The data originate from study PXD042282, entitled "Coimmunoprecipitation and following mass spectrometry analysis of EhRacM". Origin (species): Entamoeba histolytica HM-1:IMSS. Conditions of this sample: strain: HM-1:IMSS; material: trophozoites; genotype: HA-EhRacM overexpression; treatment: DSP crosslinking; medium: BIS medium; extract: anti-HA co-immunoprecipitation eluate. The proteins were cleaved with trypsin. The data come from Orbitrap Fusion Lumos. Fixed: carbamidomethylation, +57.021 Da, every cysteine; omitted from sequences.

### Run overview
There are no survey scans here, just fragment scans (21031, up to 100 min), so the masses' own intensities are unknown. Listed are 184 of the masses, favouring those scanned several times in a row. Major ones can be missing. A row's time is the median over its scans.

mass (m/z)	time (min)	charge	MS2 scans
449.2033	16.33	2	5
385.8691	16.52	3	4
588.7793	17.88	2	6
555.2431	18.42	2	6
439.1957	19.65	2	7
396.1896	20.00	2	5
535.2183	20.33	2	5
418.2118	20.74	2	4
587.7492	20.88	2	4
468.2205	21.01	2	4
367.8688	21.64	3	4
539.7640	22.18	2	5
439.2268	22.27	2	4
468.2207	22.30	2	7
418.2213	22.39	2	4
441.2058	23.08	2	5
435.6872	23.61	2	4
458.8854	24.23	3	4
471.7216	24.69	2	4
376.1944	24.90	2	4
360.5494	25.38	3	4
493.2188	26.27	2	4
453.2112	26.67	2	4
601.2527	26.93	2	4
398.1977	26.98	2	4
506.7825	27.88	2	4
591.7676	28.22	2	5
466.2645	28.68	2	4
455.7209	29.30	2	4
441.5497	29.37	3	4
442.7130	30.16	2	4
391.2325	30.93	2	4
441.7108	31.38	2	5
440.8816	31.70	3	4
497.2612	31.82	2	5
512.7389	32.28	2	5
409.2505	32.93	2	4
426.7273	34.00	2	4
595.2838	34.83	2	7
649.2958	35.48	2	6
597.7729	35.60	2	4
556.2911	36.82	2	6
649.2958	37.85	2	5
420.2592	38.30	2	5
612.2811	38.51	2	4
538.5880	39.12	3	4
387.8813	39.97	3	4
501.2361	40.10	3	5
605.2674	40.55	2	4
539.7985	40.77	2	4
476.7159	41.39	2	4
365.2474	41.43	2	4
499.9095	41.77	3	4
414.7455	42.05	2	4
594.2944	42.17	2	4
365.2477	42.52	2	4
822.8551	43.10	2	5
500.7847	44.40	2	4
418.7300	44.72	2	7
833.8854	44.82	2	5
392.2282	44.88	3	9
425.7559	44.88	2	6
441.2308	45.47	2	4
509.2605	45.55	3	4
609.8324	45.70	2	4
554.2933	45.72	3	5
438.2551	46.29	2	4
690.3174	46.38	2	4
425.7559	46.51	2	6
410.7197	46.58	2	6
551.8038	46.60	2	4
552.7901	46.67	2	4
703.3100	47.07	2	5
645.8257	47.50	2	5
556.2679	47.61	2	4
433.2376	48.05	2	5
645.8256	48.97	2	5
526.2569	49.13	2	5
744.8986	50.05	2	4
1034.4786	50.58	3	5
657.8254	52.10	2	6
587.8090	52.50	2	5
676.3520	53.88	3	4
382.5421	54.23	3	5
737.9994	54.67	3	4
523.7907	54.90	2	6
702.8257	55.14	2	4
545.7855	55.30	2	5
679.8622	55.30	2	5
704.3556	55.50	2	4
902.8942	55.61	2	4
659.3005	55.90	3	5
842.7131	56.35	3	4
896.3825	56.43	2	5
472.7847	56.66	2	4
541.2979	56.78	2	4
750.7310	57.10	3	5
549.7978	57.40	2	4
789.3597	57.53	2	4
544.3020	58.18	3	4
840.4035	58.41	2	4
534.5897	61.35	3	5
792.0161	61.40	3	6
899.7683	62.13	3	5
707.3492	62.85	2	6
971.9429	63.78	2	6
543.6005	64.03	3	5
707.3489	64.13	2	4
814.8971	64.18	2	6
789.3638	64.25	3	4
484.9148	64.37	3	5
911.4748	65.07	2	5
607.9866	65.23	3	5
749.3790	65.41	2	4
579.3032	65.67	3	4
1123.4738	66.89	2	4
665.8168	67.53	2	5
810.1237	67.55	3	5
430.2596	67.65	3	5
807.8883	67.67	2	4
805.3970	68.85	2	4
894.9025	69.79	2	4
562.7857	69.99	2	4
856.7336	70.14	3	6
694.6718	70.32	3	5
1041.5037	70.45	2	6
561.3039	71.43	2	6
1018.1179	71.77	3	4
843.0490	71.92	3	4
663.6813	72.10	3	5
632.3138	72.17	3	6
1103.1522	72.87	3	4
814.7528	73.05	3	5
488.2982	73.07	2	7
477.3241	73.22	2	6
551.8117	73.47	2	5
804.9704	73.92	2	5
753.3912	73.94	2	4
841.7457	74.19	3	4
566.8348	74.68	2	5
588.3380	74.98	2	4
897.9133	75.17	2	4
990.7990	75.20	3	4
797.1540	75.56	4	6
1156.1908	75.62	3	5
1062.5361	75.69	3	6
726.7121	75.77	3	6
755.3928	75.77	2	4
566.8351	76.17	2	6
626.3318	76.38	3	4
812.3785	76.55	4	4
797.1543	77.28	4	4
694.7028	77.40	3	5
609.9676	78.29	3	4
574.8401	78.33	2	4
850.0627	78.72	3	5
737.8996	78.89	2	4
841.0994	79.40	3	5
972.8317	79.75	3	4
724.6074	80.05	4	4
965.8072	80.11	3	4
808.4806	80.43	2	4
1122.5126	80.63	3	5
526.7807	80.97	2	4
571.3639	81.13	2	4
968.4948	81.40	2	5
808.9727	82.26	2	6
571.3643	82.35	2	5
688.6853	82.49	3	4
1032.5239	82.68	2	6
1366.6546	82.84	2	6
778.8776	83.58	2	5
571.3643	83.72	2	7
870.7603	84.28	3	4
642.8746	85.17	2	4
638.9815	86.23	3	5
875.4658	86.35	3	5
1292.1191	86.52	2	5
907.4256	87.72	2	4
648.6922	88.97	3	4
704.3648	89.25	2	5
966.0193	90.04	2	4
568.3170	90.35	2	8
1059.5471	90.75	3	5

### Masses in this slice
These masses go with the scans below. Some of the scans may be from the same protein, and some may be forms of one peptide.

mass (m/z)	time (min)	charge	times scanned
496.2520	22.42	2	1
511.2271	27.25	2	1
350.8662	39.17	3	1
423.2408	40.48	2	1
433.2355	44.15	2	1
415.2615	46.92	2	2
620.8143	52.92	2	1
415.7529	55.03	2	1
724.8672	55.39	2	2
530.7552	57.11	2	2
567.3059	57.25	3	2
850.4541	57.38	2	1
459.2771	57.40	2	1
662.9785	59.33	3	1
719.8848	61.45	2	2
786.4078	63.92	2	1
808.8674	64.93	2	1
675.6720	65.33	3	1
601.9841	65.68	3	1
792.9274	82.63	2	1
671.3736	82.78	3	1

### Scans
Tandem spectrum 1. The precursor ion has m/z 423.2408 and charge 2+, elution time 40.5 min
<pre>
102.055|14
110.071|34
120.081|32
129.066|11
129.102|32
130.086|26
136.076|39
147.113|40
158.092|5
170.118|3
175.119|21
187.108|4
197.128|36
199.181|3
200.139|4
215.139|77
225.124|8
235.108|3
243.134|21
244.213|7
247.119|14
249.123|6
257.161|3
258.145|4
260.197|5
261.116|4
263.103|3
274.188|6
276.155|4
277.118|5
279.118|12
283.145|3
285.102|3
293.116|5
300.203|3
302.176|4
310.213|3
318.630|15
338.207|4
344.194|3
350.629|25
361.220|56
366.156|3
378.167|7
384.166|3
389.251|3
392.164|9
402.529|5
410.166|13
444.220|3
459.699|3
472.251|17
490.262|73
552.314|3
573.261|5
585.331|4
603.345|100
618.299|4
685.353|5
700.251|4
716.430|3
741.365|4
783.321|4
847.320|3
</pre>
Assignments: y1+ 175.119; y2+ 274.188; y3+ 361.220; y4+ 490.262; y5+ 603.345; y5++ 302.176; y6+ 716.430; b2+ 243.134; y1-NH3+ 158.092; y2-NH3+ 257.161; y3-NH3+ 344.194; y4-H2O+ 472.251; y5-H2O+ 585.331; b2-H2O+ 225.124; b3-H2O+ 338.207; a1+ 102.055; a2+ 215.139; internal-SV 187.108
Match: EILESVR (confidence 99%)

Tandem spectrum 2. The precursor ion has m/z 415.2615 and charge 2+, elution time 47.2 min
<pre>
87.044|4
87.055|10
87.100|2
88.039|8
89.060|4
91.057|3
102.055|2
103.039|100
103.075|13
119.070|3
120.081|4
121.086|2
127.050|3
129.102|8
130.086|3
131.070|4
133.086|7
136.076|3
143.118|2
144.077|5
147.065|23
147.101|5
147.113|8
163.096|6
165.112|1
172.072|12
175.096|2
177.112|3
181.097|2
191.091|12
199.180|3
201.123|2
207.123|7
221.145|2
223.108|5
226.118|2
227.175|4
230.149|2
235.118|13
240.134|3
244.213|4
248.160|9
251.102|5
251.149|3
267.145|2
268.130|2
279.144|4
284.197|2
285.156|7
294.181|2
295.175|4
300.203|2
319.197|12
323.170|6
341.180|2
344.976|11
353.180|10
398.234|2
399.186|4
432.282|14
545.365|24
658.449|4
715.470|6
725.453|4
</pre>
Assignments: y1+ 147.113; y2+ 248.160; y3+ 319.197; y4+ 432.282; y5+ 545.365; y6+ 658.449; y7+ 715.470; b2+ 172.072; b3+ 285.156; y1-H2O+ 129.102; y1-NH3+ 130.086; y2-H2O+ 230.149; b3-H2O+ 267.145; b3-NH3+ 268.130; a1+ 87.055; a2+ 144.077; internal-GLL 284.197
Match: NGLLLATK (confidence 99%)

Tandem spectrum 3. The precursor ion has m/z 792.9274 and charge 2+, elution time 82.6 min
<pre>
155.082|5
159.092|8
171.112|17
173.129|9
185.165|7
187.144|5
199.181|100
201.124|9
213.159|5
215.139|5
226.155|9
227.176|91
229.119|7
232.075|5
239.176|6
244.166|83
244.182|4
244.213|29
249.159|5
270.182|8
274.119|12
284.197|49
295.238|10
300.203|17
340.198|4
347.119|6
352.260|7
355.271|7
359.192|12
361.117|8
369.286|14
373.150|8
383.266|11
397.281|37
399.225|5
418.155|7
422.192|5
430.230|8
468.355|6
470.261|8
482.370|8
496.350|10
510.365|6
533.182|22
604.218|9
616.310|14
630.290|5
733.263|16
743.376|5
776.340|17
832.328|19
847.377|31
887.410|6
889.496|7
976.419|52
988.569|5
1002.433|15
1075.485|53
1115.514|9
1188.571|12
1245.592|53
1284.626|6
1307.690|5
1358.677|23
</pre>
Assignments: y2+ 244.166; y3+ 359.192; y4+ 430.230; y5+ 616.310; y6+ 776.340; y7+ 847.377; y8+ 976.419; y9+ 1075.485; y10+ 1188.571; y11+ 1245.592; y12+ 1358.677; b2+ 227.176; b4+ 397.281; b5+ 510.365; y2-H2O+ 226.155; a2+ 199.181; a4+ 369.286; a5+ 482.370; internal-IG 171.112; internal-LV-CO 185.165; internal-VE-CO 201.124; internal-LV 213.159; internal-VE 229.119; internal-AC 232.075; internal-GLV 270.182; internal-LIG 284.197; internal-CW 347.119; internal-EAC 361.117; internal-WAD 373.150; internal-IGLV 383.266; internal-GLVE 399.225; internal-ACW 418.155; internal-CWAD 533.182; imm W 159.092
Match: LLIGLVEACWADPK (confidence 99%)

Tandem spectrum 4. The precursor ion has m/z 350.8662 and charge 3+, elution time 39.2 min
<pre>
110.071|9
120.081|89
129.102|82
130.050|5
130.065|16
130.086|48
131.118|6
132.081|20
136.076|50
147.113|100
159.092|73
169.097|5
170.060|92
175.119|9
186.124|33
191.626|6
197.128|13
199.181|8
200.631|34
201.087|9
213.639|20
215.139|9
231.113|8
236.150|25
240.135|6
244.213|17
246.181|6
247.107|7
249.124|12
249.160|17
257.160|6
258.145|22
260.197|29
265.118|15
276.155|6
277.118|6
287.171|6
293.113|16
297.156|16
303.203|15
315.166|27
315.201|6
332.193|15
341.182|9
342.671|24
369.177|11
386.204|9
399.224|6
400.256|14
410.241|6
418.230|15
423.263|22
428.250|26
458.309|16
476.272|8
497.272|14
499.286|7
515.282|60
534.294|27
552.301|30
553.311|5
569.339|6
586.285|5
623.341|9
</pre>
Assignments: y1+ 147.113; y2+ 260.197; y3+ 423.263; y4+ 552.301; y5+ 623.341; b2+ 186.124; b3+ 315.166; b4+ 428.250; b5+ 499.286; y1-H2O+ 129.102; y1-NH3+ 130.086; y4-H2O+ 534.294; b2-NH3+ 169.097; b3-H2O+ 297.156; b4-H2O+ 410.241; a3+ 287.171; a4+ 400.256; imm Y 136.076
Match: GKEIAEYIK (confidence 99%)

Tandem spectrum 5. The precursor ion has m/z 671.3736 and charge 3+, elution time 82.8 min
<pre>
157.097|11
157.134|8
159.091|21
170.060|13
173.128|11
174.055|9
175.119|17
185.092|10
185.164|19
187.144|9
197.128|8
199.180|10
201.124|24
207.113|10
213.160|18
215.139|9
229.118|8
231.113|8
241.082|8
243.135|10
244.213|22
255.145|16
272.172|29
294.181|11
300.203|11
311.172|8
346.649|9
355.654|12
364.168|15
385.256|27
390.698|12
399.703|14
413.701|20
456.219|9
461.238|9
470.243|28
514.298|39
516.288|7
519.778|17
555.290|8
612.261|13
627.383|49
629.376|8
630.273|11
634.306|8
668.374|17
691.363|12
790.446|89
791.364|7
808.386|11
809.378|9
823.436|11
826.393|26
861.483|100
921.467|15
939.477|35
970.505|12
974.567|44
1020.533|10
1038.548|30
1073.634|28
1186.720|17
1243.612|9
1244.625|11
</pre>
Assignments: y1+ 175.119; y2+ 272.172; y3+ 385.256; y4+ 514.298; y5+ 627.383; y6+ 790.446; y7+ 861.483; y8+ 974.567; y9+ 1073.634; y10+ 1186.720; b5+ 630.273; b6++ 364.168; b7+ 826.393; b7++ 413.701; b8+ 939.477; b8++ 470.243; b9+ 1038.548; b9++ 519.778; y2-NH3+ 255.145; b2-H2O+ 241.082; b5-H2O+ 612.261; b6-NH3++ 355.654; b7-H2O+ 808.386; b8-H2O+ 921.467; b8-H2O++ 461.238; b9-H2O+ 1020.533; internal-VI-CO 185.164; internal-PV 197.128; internal-VI 213.160; internal-LE-CO 215.139; internal-LE 243.135; internal-NPV 311.172
Match: EEEKNPVIVIAYLELPR (confidence 99%)

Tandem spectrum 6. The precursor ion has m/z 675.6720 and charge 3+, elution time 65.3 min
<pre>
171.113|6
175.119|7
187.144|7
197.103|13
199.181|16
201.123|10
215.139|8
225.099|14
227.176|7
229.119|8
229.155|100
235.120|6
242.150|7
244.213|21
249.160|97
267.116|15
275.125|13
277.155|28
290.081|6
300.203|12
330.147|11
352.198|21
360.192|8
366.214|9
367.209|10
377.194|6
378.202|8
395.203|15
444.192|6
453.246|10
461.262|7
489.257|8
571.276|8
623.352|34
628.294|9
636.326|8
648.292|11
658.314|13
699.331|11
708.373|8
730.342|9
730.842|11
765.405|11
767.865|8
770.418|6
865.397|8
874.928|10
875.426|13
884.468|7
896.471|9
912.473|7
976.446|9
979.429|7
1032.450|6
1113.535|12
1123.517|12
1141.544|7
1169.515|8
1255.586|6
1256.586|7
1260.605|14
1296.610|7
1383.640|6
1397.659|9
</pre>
Assignments: y2+ 229.155; y3+ 366.214; y4+ 453.246; y6+ 623.352; y7+ 770.418; y8+ 884.468; y11+ 1113.535; y12+ 1260.605; y13+ 1397.659; y13++ 699.331; y14++ 767.865; y16++ 874.928; b2+ 277.155; b3+ 378.202; b6+ 765.405; b7+ 912.473; b10+ 1141.544; b10++ 571.276; b11+ 1255.586; b11++ 628.294; b13++ 730.342; b3-H2O+ 360.192; a2+ 249.160; internal-GI 171.113; internal-LT-CO 187.144; internal-SH-CO 197.103; internal-IS 201.123; internal-LT 215.139; internal-SH 225.099; internal-HP 235.120; internal-HH 275.125; internal-TLH 352.198; internal-GISH 395.203; internal-TLHH 489.257; b13++ M+1 730.842; y16++ M+1 875.426; b11+ M+1 1256.586
Match: YLTLHHFGGDNFGISHPL (confidence 99%)

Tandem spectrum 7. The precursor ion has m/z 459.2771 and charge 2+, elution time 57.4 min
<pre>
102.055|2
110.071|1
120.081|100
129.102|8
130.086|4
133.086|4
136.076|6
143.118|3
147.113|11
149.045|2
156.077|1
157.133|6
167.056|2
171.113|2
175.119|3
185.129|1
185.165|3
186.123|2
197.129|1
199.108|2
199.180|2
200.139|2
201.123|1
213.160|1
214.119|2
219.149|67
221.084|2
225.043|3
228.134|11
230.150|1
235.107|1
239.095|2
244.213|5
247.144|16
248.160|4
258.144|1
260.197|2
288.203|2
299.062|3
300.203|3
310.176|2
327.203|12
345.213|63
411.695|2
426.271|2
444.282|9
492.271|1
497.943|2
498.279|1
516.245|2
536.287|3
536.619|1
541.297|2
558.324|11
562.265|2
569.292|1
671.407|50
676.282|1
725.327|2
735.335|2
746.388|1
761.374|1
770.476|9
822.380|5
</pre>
Assignments: y1+ 147.113; y2+ 248.160; y3+ 345.213; y4+ 444.282; y5+ 558.324; y6+ 671.407; y7+ 770.476; b2+ 247.144; y1-H2O+ 129.102; y1-NH3+ 130.086; y2-H2O+ 230.150; y3-H2O+ 327.203; y4-H2O+ 426.271; y5-NH3+ 541.297; a2+ 219.149; internal-PT-CO 171.113; internal-VI-CO 185.165; internal-NV-CO 186.123; internal-VP 197.129; internal-PT 199.108; internal-IN-CO 200.139; internal-VI 213.160; internal-NV 214.119; internal-IN 228.134; imm F 120.081
Match: FVINVPTK (confidence 99%)

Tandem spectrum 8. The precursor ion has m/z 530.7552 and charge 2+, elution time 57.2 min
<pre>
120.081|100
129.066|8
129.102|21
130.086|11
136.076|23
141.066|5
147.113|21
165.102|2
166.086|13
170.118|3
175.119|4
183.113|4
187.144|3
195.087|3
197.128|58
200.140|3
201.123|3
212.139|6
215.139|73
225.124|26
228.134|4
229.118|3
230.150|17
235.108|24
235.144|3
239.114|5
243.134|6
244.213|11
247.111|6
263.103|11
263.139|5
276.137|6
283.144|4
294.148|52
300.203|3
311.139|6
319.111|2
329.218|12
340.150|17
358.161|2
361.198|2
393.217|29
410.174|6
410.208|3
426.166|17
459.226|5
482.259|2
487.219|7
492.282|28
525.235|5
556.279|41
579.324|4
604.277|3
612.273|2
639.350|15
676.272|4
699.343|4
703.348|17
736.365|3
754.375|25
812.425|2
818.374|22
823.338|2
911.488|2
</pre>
Assignments: y1+ 147.113; y2+ 294.148; y3+ 393.217; y4+ 556.279; y5+ 703.348; y6+ 818.374; b2+ 243.134; b3+ 358.161; y1-H2O+ 129.102; y1-NH3+ 130.086; y2-CH4SO+ 230.150; y2-H2O+ 276.137; y3-CH4SO+ 329.218; y4-CH4SO+ 492.282; y5-CH4SO+ 639.350; y6-CH4SO+ 754.375; b2-H2O+ 225.124; b3-H2O+ 340.150; b4-H2O+ 487.219; a2+ 215.139; internal-LD-CO 201.123; internal-LD 229.118; internal-DF-CO 235.108; internal-YV-CO 235.144; internal-VM(ox) 247.111; internal-DF 263.103; internal-YV 263.139; internal-FY-CO 283.144; internal-FY 311.139; internal-YVM(ox) 410.174; internal-FYV 410.208; internal-DFY 426.166; internal-DFYV 525.235; imm F 120.081; imm Y 136.076
Match: ELDFYVM(ox)K (confidence 99%)

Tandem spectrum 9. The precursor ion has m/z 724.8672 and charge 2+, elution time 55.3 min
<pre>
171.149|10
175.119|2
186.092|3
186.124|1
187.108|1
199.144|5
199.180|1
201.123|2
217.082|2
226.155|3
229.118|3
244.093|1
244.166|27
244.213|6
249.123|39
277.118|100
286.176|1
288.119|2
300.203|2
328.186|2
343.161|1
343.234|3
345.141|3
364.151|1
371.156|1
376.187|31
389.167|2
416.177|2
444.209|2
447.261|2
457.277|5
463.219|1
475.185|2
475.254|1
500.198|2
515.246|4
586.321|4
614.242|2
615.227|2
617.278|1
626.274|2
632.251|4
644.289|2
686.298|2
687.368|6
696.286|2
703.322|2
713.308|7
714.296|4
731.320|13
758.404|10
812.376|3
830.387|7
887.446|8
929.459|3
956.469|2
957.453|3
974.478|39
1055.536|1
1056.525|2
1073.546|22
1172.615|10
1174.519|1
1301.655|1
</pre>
Assignments: y2+ 244.166; y3+ 343.234; y4+ 457.277; y5+ 586.321; y6+ 687.368; y7+ 758.404; y8+ 887.446; y9+ 974.478; y10+ 1073.546; y11+ 1172.615; y12+ 1301.655; b2+ 277.118; b3+ 376.187; b4+ 475.254; y2-H2O+ 226.155; y9-H2O+ 956.469; y9-NH3+ 957.453; y10-H2O+ 1055.536; y10-NH3+ 1056.525; a2+ 249.123; a4+ 447.261; internal-VV-CO 171.149; internal-VS 187.108; internal-VV 199.144; internal-EV-CO 201.123; internal-SE 217.082; internal-EV 229.118; internal-EN 244.093; internal-VVS 286.176; internal-SEA 288.119; internal-EVV 328.186; internal-ENV 343.161; internal-TEN 345.141; internal-SEAT 389.167; internal-ATEN 416.177; internal-TENV 444.209
Match: FEVVSEATENVPK (confidence 99%)

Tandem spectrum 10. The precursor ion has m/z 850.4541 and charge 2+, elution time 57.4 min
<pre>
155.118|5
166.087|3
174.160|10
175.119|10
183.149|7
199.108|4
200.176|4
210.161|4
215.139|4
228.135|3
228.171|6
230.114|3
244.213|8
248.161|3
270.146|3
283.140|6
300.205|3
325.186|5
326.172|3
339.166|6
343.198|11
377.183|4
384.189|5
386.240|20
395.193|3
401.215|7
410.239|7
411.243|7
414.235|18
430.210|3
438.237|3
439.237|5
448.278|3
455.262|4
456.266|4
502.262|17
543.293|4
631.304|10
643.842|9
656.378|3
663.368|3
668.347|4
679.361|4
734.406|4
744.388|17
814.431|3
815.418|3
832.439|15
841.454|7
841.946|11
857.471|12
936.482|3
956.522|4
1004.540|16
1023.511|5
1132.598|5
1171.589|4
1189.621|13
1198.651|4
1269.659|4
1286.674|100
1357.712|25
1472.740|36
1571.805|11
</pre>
Assignments: y1+ 175.119; y3+ 401.215; y4+ 502.262; y5+ 631.304; y6+ 744.388; y7+ 857.471; y8+ 1004.540; y9+ 1132.598; y10+ 1189.621; y11+ 1286.674; y11++ 643.842; y12+ 1357.712; y12++ 679.361; y13+ 1472.740; y14+ 1571.805; b2+ 228.171; b3+ 343.198; b4+ 414.235; b9+ 956.522; b11+ 1198.651; y3-NH3+ 384.189; y11-NH3+ 1269.659; b2-H2O+ 210.161; b3-H2O+ 325.186; b3-NH3+ 326.172; a2+ 200.176; a4+ 386.240; precursor-H2O++ 841.454; precursor-NH3++ 841.946; internal-TP 199.108; internal-PGQ 283.140; internal-PGQF 430.210; internal-PGQFI 543.293; internal-PGQFII 656.378
Match: KVDAPGQFIIETPER (confidence 99%)

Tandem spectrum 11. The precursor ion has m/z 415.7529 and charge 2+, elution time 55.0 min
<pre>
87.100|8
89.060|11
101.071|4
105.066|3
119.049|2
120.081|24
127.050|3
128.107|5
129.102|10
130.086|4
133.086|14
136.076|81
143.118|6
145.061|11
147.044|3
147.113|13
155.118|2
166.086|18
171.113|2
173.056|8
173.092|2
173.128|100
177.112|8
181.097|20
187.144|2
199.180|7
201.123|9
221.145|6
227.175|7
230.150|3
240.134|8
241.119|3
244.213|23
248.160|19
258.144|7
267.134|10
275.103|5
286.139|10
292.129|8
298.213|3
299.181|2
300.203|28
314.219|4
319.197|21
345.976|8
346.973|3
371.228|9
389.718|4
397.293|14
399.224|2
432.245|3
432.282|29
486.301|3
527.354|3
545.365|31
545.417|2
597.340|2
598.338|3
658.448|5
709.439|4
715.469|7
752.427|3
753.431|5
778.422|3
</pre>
Against scan 2, the neutral mass is about 0.98 Da heavier. The peaks in common include scan 2's y1+, y2+, y3+, y4+, y5+, y6+ and y7+. Shifted by that mass: that scan's b2+ to 173.056, b3+ to 286.139.
Assignments: y1+ 147.113; y2+ 248.160; y3+ 319.197; y4+ 432.282; y5+ 545.365; y6+ 658.448; y7+ 715.469; b2+ 173.056; b3+ 286.139; b4+ 399.224; y1-H2O+ 129.102; y1-NH3+ 130.086; y2-H2O+ 230.150; y5-H2O+ 527.354; a2+ 145.061; a3+ 258.144; a4+ 371.228; internal-LLA 298.213
Match: N(deam)GLLLATK (confidence 99%)

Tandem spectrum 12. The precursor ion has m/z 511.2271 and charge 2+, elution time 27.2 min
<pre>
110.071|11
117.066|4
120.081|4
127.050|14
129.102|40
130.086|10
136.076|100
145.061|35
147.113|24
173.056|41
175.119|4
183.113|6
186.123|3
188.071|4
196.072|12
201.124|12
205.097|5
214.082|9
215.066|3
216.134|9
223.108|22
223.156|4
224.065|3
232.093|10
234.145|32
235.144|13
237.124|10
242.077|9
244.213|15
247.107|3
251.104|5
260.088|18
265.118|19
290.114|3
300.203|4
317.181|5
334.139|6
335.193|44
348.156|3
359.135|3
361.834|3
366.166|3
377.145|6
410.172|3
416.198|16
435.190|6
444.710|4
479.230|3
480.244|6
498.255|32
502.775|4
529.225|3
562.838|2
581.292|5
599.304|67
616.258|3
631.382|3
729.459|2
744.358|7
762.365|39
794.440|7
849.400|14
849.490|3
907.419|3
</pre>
Assignments: y1+ 147.113; y2+ 234.145; y3+ 335.193; y4+ 498.255; y5+ 599.304; y6+ 762.365; y7+ 849.400; b2+ 173.056; b3+ 260.088; y1-H2O+ 129.102; y1-NH3+ 130.086; y2-H2O+ 216.134; y3-H2O+ 317.181; y4-H2O+ 480.244; y5-H2O+ 581.292; y6-H2O+ 744.358; y7-H2O++ 416.198; y8-H2O++ 444.710; b3-H2O+ 242.077; a2+ 145.061; a3+ 232.093; internal-SY-CO 223.108; internal-YT-CO 237.124; internal-YT-H2O 247.107; internal-SY 251.104; internal-YT 265.118; internal-TYT-H2O 348.156; internal-TYT 366.166; imm Y 136.076
Match: DGSYTYTSK (confidence 99%)

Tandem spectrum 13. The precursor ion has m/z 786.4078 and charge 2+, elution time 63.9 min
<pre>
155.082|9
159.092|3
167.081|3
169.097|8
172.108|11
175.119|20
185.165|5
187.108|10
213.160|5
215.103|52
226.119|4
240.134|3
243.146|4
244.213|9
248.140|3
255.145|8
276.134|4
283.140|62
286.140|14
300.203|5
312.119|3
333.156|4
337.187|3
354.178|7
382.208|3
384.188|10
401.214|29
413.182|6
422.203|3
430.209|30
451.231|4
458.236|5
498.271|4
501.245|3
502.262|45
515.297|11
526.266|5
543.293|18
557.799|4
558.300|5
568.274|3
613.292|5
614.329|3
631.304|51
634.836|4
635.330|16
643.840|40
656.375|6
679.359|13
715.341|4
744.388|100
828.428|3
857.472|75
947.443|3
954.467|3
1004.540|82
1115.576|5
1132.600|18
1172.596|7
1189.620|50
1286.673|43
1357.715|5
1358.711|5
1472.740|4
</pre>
Compared with scan 10, the neutral mass is about 128.09 Da lighter. Recurring here: that scan's y8+, y9+, y10+, y11+, y11++, y12+, y12++ and y13+. Shifted by that mass: scan 10's b3+ to 215.103 (b2+ here), b4+ to 286.140 (b3+ here), b9+ to 828.428 (b8+ here).
Assignments: y1+ 175.119; y3+ 401.214; y4+ 502.262; y5+ 631.304; y6+ 744.388; y7+ 857.472; y8+ 1004.540; y9+ 1132.600; y10+ 1189.620; y11+ 1286.673; y11++ 643.840; y12+ 1357.715; y12++ 679.359; y13+ 1472.740; b2+ 215.103; b3+ 286.140; b6+ 568.274; b7+ 715.341; b8+ 828.428; y3-NH3+ 384.188; y5-H2O+ 613.292; y9-NH3+ 1115.576; y9-H2O++ 557.799; y10-NH3+ 1172.596; y11-H2O++ 634.836; y11-NH3++ 635.330; b5-H2O+ 422.203; a2+ 187.108; internal-PG 155.082; internal-AP 169.097; internal-APG 226.119; internal-QF-CO 248.140; internal-QF 276.134; internal-PGQ 283.140; internal-GQF 333.156; internal-APGQ 354.178; internal-PGQF 430.209; internal-PGQFI 543.293; internal-PGQFII 656.375; y9-H2O++ M+1 558.300; y12+ M+1 1358.711
Match: VDAPGQFIIETPER (confidence 99%)

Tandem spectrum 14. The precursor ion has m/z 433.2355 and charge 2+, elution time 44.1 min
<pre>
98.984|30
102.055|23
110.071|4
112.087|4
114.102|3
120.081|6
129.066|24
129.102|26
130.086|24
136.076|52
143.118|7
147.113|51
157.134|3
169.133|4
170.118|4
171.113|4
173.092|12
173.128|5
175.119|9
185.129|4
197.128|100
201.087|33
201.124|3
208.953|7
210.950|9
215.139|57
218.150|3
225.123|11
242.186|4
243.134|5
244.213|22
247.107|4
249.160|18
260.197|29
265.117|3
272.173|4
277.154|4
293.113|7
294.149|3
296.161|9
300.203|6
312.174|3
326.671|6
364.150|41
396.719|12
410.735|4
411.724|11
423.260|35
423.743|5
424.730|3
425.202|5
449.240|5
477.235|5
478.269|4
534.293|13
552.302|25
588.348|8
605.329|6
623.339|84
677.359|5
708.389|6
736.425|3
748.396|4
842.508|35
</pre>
Compared with scan 4, this peptide measures about 185.12 Da lighter. The peaks in common include scan 4's y1+, y2+, y3+, y4+ and y5+. Moved by the same mass: scan 4's b4+ to 243.134 (b2+ here).
Assignments: y1+ 147.113; y2+ 260.197; y3+ 423.260; y4+ 552.302; y5+ 623.339; y5++ 312.174; y6+ 736.425; b2+ 243.134; y1-H2O+ 129.102; y1-NH3+ 130.086; y2-H2O+ 242.186; y4-H2O+ 534.293; y5-H2O+ 605.329; b2-H2O+ 225.123; b3-H2O+ 296.161; b4-H2O+ 425.202; a1+ 102.055; a2+ 215.139; internal-IA-CO 157.134; internal-AE-CO 173.092; internal-IA 185.129; internal-AE 201.087; internal-YI-CO 249.160; internal-EY-CO 265.117; internal-YI 277.154; internal-EY 293.113; internal-AEY 364.150; internal-IAEY 477.235; imm Y 136.076
Match: EIAEYIK (confidence 99%)

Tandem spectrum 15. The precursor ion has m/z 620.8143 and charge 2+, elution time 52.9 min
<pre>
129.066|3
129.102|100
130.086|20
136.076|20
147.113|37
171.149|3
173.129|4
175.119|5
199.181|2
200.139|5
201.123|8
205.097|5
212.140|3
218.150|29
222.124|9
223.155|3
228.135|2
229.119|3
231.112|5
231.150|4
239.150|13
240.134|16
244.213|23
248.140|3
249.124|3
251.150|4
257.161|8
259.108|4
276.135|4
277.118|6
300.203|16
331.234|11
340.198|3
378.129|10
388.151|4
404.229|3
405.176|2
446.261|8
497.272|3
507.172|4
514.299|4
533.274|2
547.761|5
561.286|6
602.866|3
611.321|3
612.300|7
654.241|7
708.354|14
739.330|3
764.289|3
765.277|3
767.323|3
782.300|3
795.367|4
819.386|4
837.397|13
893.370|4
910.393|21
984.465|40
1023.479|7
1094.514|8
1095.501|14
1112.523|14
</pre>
Assignments: y1+ 147.113; y2+ 218.150; y3+ 331.234; y4+ 446.261; y5+ 561.286; y6+ 708.354; y7+ 837.397; y8+ 984.465; y9+ 1112.523; b2+ 257.161; b3+ 404.229; b4+ 533.274; b6+ 795.367; b7+ 910.393; b8+ 1023.479; b9+ 1094.514; b9++ 547.761; y1-H2O+ 129.102; y1-NH3+ 130.086; y2-H2O+ 200.139; y2-NH3+ 201.123; y7-H2O+ 819.386; y9-NH3+ 1095.501; b2-H2O+ 239.150; b2-NH3+ 240.134; b7-NH3+ 893.370; precursor-NH3++ 612.300; internal-DI 229.119; internal-QF-CO 248.140; internal-FE-CO 249.124; internal-FE-H2O 259.108; internal-QF 276.135; internal-FE 277.118; internal-FDD 378.129; internal-QFE 405.176; internal-EFDD 507.172
Match: KQFEFDDIAK (confidence 99%)

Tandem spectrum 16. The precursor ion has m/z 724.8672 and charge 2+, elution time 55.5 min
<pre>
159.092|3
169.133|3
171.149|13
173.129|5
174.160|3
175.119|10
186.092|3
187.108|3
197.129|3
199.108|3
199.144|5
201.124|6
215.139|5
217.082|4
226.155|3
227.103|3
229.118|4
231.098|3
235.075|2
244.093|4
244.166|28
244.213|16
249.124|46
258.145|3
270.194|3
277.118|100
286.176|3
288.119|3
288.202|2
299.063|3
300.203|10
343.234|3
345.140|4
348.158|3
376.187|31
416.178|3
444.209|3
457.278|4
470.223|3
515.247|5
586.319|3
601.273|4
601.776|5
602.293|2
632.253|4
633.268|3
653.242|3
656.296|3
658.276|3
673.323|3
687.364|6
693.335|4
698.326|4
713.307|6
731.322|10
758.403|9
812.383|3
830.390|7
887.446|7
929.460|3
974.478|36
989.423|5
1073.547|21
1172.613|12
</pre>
The same precursor as scan 9 and at about the same time. The peaks in common include scan 9's y4+, y5+, y6+, y7+, y8+, y9+, y10+ and y11+.
Assignments: y2+ 244.166; y3+ 343.234; y4+ 457.278; y5+ 586.319; y6+ 687.364; y7+ 758.403; y8+ 887.446; y9+ 974.478; y10+ 1073.547; y11+ 1172.613; b2+ 277.118; b3+ 376.187; y2-H2O+ 226.155; b6-H2O+ 673.323; a2+ 249.124; internal-VP-CO 169.133; internal-VV-CO 171.149; internal-VS 187.108; internal-VP 197.129; internal-VV 199.144; internal-EV-CO 201.124; internal-SE 217.082; internal-EV 229.118; internal-TE 231.098; internal-EN 244.093; internal-VVS 286.176; internal-SEA 288.119; internal-TEN 345.140; internal-ATEN 416.178; internal-TENV 444.209
Match: FEVVSEATENVPK (confidence 99%)

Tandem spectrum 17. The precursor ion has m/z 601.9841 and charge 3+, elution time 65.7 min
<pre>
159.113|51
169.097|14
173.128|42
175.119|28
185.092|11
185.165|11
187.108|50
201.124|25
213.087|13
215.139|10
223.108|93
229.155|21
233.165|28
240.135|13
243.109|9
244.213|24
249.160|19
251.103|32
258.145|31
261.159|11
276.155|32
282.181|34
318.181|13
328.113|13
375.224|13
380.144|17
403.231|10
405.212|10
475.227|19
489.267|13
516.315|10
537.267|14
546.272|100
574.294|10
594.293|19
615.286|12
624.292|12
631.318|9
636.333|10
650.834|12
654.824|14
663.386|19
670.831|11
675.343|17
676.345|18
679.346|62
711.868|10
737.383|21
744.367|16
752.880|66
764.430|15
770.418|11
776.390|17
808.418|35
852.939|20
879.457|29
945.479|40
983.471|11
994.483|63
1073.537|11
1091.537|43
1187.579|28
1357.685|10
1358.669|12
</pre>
Assignments: y2+ 276.155; y3+ 375.224; y4+ 489.267; y5+ 636.333; y6+ 737.383; y7+ 808.418; y8+ 945.479; y9+ 1073.537; y9++ 537.267; y10+ 1187.579; y10++ 594.293; y11++ 650.834; y12+ 1357.685; y12++ 679.346; y13++ 752.880; y15++ 852.939; b2+ 187.108; y2-H2O+ 258.145; y12-NH3++ 670.831; y13-NH3++ 744.367; b2-H2O+ 169.097; b3-H2O+ 282.181; a2+ 159.113; internal-SL-CO 173.128; internal-SL 201.124; internal-LF-CO 233.165; internal-NQ 243.109; internal-LF 261.159; internal-LFG 318.181; internal-SLFG 405.212
Match: VSLFGINQHATFNVEK (confidence 99%)
Further peaks fit a co-eluting peptide: IPDDTFILDR [z=2] - y1+ 175.119; y3+ 403.231; y4+ 516.315; y5+ 663.386; y6+ 764.430; y7+ 879.457; y8+ 994.483; y9+ 1091.537

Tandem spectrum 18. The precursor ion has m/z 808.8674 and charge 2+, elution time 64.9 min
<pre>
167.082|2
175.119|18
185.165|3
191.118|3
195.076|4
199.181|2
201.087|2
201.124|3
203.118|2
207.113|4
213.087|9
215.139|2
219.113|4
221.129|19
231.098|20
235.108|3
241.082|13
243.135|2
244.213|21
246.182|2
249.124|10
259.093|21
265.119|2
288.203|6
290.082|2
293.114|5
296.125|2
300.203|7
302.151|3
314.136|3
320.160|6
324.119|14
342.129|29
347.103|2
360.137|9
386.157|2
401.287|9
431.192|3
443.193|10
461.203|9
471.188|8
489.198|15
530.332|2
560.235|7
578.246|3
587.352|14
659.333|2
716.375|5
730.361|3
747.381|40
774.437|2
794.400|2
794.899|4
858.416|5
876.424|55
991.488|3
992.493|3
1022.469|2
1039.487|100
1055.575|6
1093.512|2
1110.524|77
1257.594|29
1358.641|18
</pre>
Assignments: y1+ 175.119; y2+ 288.203; y3+ 401.287; y4+ 530.332; y5+ 587.352; y6+ 747.381; y7+ 876.424; y8+ 1039.487; y9+ 1110.524; y10+ 1257.594; y11+ 1358.641; b2+ 259.093; b3+ 360.137; b5+ 578.246; y6-NH3+ 730.361; y7-H2O+ 858.416; y8-NH3+ 1022.469; b2-H2O+ 241.082; b3-H2O+ 342.129; b4-H2O+ 489.198; b5-H2O+ 560.235; a2+ 231.098; internal-FA-CO 191.118; internal-AY-CO 207.113; internal-EL-CO 215.139; internal-FA 219.113; internal-TF-CO 221.129; internal-AY 235.108; internal-EL 243.135; internal-TF 249.124; internal-YE-CO 265.119; internal-EC 290.082; internal-YE 293.114; internal-TFA-H2O 302.151; internal-TFA 320.160; internal-ECG 347.103
Match: EETFAYECGELLR (confidence 99%)

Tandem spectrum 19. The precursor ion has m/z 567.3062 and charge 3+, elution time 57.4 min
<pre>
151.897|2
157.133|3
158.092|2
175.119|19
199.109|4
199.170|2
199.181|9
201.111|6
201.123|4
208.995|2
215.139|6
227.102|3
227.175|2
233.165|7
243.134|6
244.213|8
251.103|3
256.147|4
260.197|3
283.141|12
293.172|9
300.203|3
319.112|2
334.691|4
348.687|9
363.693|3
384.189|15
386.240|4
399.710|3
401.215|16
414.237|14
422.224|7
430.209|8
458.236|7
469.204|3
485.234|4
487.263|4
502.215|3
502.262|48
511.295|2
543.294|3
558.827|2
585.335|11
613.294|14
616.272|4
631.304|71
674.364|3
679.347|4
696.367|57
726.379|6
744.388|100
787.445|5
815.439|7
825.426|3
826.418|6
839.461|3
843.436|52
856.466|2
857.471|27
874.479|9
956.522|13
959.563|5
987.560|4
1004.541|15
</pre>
The same neutral mass as scan 10, in a different charge state and at about the same time. Shared peaks include that scan's b9+, y1+, y3+, y4+, y5+, y6+, y7+ and y8+.
Assignments: y1+ 175.119; y3+ 401.215; y3++ 201.111; y4+ 502.262; y5+ 631.304; y6+ 744.388; y7+ 857.471; y8+ 1004.541; b4+ 414.237; b5++ 256.147; b7+ 696.367; b7++ 348.687; b8+ 843.436; b8++ 422.224; b9+ 956.522; y1-NH3+ 158.092; y3-NH3+ 384.189; y4-NH3+ 485.234; y5-H2O+ 613.294; y6-H2O+ 726.379; y6-H2O++ 363.693; y7-H2O+ 839.461; b4-NH3++ 199.109; b8-H2O+ 825.426; a4+ 386.240; a8+ 815.439; internal-II-CO 199.181; internal-IE-CO 215.139; internal-PE 227.102; internal-II 227.175; internal-IE 243.134; internal-PGQ 283.141; internal-PGQF 430.209; internal-PGQFI 543.294
Match: KVDAPGQFIIETPER (confidence 99%)

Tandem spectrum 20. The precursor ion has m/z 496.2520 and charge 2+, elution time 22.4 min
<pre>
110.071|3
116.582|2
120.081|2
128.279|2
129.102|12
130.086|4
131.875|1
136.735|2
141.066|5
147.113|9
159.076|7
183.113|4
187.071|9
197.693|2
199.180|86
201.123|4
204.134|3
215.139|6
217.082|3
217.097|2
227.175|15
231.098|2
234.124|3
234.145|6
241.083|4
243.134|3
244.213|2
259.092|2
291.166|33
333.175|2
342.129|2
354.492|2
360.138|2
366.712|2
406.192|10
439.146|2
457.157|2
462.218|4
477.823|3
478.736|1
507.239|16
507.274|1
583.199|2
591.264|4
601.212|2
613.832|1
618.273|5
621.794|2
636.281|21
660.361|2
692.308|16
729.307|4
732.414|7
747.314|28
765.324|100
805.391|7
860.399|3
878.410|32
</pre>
Assignments: y1+ 147.113; y2+ 234.145; y3+ 291.166; y4+ 406.192; y5+ 507.239; y6+ 636.281; y7+ 765.324; y8+ 878.410; b2+ 227.175; y1-H2O+ 129.102; y1-NH3+ 130.086; y6-H2O+ 618.273; y7-H2O+ 747.314; y8-H2O+ 860.399; a2+ 199.180; internal-IE-CO 215.139; internal-TD 217.082; internal-ET 231.098; internal-EE-H2O 241.083; internal-IE 243.134; internal-EE 259.092; internal-EET-H2O 342.129; internal-EET 360.138
Match: IIEETDGSK (confidence 99%)
Further peaks fit a co-eluting peptide: GEITEEEGK [z=2] - b2+ 187.071; y2+ 204.134; y3+ 333.175; y4+ 462.218; y5+ 591.264; y6+ 692.308; y7+ 805.391

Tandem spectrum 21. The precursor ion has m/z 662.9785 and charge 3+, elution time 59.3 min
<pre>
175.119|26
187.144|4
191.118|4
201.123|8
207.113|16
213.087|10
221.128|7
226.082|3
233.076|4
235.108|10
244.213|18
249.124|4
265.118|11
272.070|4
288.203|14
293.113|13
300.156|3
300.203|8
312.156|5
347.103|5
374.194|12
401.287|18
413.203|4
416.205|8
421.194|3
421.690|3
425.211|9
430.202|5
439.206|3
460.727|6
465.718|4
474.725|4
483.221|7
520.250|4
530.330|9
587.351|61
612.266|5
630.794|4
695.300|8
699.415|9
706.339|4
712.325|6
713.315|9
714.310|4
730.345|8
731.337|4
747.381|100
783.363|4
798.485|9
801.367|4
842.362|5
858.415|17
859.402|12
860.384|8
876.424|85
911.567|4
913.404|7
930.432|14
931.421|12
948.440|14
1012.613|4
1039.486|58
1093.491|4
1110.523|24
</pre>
Against scan 18, the neutral mass is about 370.19 Da heavier. The peaks in common include that scan's y2+, y3+, y4+, y5+, y6+, y7+, y8+ and y9+. Shifted by that mass: scan 18's b5+ to 948.440 (b8+ here).
Assignments: y1+ 175.119; y2+ 288.203; y3+ 401.287; y4+ 530.330; y5+ 587.351; y6+ 747.381; y6++ 374.194; y7+ 876.424; y8+ 1039.486; y8++ 520.250; y9+ 1110.523; b7++ 439.206; b8+ 948.440; b8++ 474.725; y7-H2O+ 858.415; b2-NH3+ 226.082; b4-NH3+ 483.221; b5-NH3+ 612.266; b6-H2O+ 712.325; b6-NH3+ 713.315; b7-H2O+ 859.402; b7-NH3+ 860.384; b7-H2O++ 430.202; b8-H2O+ 930.432; b8-NH3+ 931.421; b8-H2O++ 465.718; b9-H2O+ 1093.491; internal-AY-CO 207.113; internal-TF-CO 221.128; internal-AY 235.108; internal-TF 249.124; internal-YE-CO 265.118; internal-YE 293.113; internal-GEL 300.156; internal-ECG 347.103
Match: QNKEETFAYECGELLR (confidence 99%)

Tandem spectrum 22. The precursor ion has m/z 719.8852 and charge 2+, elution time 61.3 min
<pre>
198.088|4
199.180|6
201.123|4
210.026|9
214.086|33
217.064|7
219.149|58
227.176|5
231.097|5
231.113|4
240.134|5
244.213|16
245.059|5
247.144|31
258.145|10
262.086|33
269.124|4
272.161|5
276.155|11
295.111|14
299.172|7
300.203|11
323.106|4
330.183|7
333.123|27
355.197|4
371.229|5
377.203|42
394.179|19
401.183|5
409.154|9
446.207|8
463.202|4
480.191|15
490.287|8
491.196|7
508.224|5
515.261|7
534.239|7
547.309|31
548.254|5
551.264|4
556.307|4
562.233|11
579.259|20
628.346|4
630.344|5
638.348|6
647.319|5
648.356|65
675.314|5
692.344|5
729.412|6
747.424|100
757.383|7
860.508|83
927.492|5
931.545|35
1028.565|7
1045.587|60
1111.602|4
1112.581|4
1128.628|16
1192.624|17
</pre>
Assignments: y2+ 276.155; y3+ 377.203; y4+ 490.287; y5+ 547.309; y6+ 648.356; y7+ 747.424; y8+ 860.508; y9+ 931.545; y10+ 1045.587; y11+ 1192.624; b2+ 247.144; b3+ 394.179; b4+ 508.224; b5+ 579.259; b6+ 692.344; y2-H2O+ 258.145; y6-H2O+ 630.344; y7-H2O+ 729.412; y10-NH3+ 1028.565; y11-CH4SO+ 1128.628; b3-CH4SO+ 330.183; b4-NH3+ 491.196; b5-CH4SO+ 515.261; b5-NH3+ 562.233; b6-CH4SO+ 628.346; b6-NH3+ 675.314; a2+ 219.149; a5+ 551.264; internal-VT 201.123; internal-TE 231.097; internal-M(ox)N 262.086; internal-TGI 272.161; internal-FM(ox) 295.111; internal-NAI 299.172; internal-M(ox)NA 333.123; internal-IVTG 371.229; internal-FM(ox)N 409.154; internal-M(ox)NAI 446.207; internal-FM(ox)NA 480.191
Match: VFM(ox)NAIVTGITEK (confidence 99%)

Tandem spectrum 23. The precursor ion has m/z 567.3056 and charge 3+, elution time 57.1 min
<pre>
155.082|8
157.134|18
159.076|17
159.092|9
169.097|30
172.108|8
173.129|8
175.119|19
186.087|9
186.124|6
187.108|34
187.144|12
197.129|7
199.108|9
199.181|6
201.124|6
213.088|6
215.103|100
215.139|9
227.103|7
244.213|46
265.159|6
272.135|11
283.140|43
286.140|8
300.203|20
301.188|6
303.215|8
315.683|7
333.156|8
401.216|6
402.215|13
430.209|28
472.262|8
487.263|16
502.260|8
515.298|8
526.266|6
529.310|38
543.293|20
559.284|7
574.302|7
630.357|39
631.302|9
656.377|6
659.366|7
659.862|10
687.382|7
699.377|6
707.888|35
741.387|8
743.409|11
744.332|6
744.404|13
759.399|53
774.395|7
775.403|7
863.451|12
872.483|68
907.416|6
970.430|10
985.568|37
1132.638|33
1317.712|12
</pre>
Against scan 13, this peptide measures about 128.09 Da heavier. The peaks in common include that scan's b2+ and b3+. Moved by the same mass: that scan's y1+ to 303.215 (y2+ here), y3+ to 529.310 (y4+ here), y4+ to 630.357 (y5+ here), y5+ to 759.399 (y6+ here), y6+ to 872.483 (y7+ here).
Assignments: y2+ 303.215; y4+ 529.310; y4++ 265.159; y5+ 630.357; y5++ 315.683; y6+ 759.399; y7+ 872.483; y8+ 985.568; y9+ 1132.638; y11+ 1317.712; y11++ 659.366; y12++ 707.888; y12+++ 472.262; y13++ 743.409; b2+ 215.103; b3+ 286.140; y6-H2O+ 741.387; y12-NH3++ 699.377; a2+ 187.108; internal-PG 155.082; internal-AP 169.097; internal-GQ 186.087; internal-TP 199.108; internal-PE 227.103; internal-PGQ 283.140; internal-GQF 333.156; internal-PGQF 430.209; internal-PGQFI 543.293; internal-PGQFII 656.377; y11++ M+1 659.862
Match: VDAPGQFIIETPERK (confidence 99%)

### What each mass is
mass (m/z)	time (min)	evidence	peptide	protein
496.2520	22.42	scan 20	IIEETDGSK	Flavin reductase like domain-containing protein (C4LWQ7)
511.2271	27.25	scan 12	DGSYTYTSK	Flavin reductase like domain-containing protein (C4LWQ7)
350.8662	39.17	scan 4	GKEIAEYIK	Nuclease domain containing protein (C4M8B5)
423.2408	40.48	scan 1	EILESVR	Flavin reductase like domain-containing protein (C4LWQ7)
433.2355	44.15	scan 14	EIAEYIK	Nuclease domain containing protein (C4M8B5)
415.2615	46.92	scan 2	NGLLLATK	Nuclease domain containing protein (C4M8B5)
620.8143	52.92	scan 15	KQFEFDDIAK	Nuclease domain containing protein (C4M8B5)
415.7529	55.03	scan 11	N(deam)GLLLATK	Nuclease domain containing protein (C4M8B5)
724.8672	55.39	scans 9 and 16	FEVVSEATENVPK	Nuclease domain containing protein (C4M8B5)
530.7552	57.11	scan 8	ELDFYVM(ox)K	Nuclease domain containing protein (C4M8B5)
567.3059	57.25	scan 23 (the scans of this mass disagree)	VDAPGQFIIETPERK	Nuclease domain containing protein (C4M8B5)
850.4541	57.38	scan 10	KVDAPGQFIIETPER	Nuclease domain containing protein (C4M8B5)
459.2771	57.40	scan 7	FVINVPTK	Flavin reductase like domain-containing protein (C4LWQ7)
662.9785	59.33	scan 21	QNKEETFAYECGELLR	Nuclease domain containing protein (C4M8B5)
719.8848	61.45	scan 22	VFM(ox)NAIVTGITEK	Nuclease domain containing protein (C4M8B5)
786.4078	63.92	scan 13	VDAPGQFIIETPER	Nuclease domain containing protein (C4M8B5)
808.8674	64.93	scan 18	EETFAYECGELLR	Nuclease domain containing protein (C4M8B5)
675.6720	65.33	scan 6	YLTLHHFGGDNFGISHPL	Flavin reductase like domain-containing protein (C4LWQ7)
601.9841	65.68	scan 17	VSLFGINQHATFNVEK	Nuclease domain containing protein (C4M8B5)
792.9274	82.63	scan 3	LLIGLVEACWADPK	Flavin reductase like domain-containing protein (C4LWQ7)
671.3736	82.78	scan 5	EEEKNPVIVIAYLELPR	Nuclease domain containing protein (C4M8B5)

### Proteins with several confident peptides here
- Scans 1, 3, 6, 7, 12 and 20: 6 peptides of Flavin reductase like domain-containing protein (EHI_198610, C4LWQ7). These scans cover residues 69-83, 130-152, 156-164 and 169-186 of its 186 residues.
- Scans 2, 4, 5, 8, 9, 10, 11, 13, 14, 15, 16, 17, 18, 19, 21, 22 and 23: 14 peptides of Nuclease domain containing protein (EHI_101240, C4M8B5). These scans cover residues 21-41, 43-59, 64-79, 90-102, 129-137, 171-178, 186-201 and 205-230 of its 843 residues.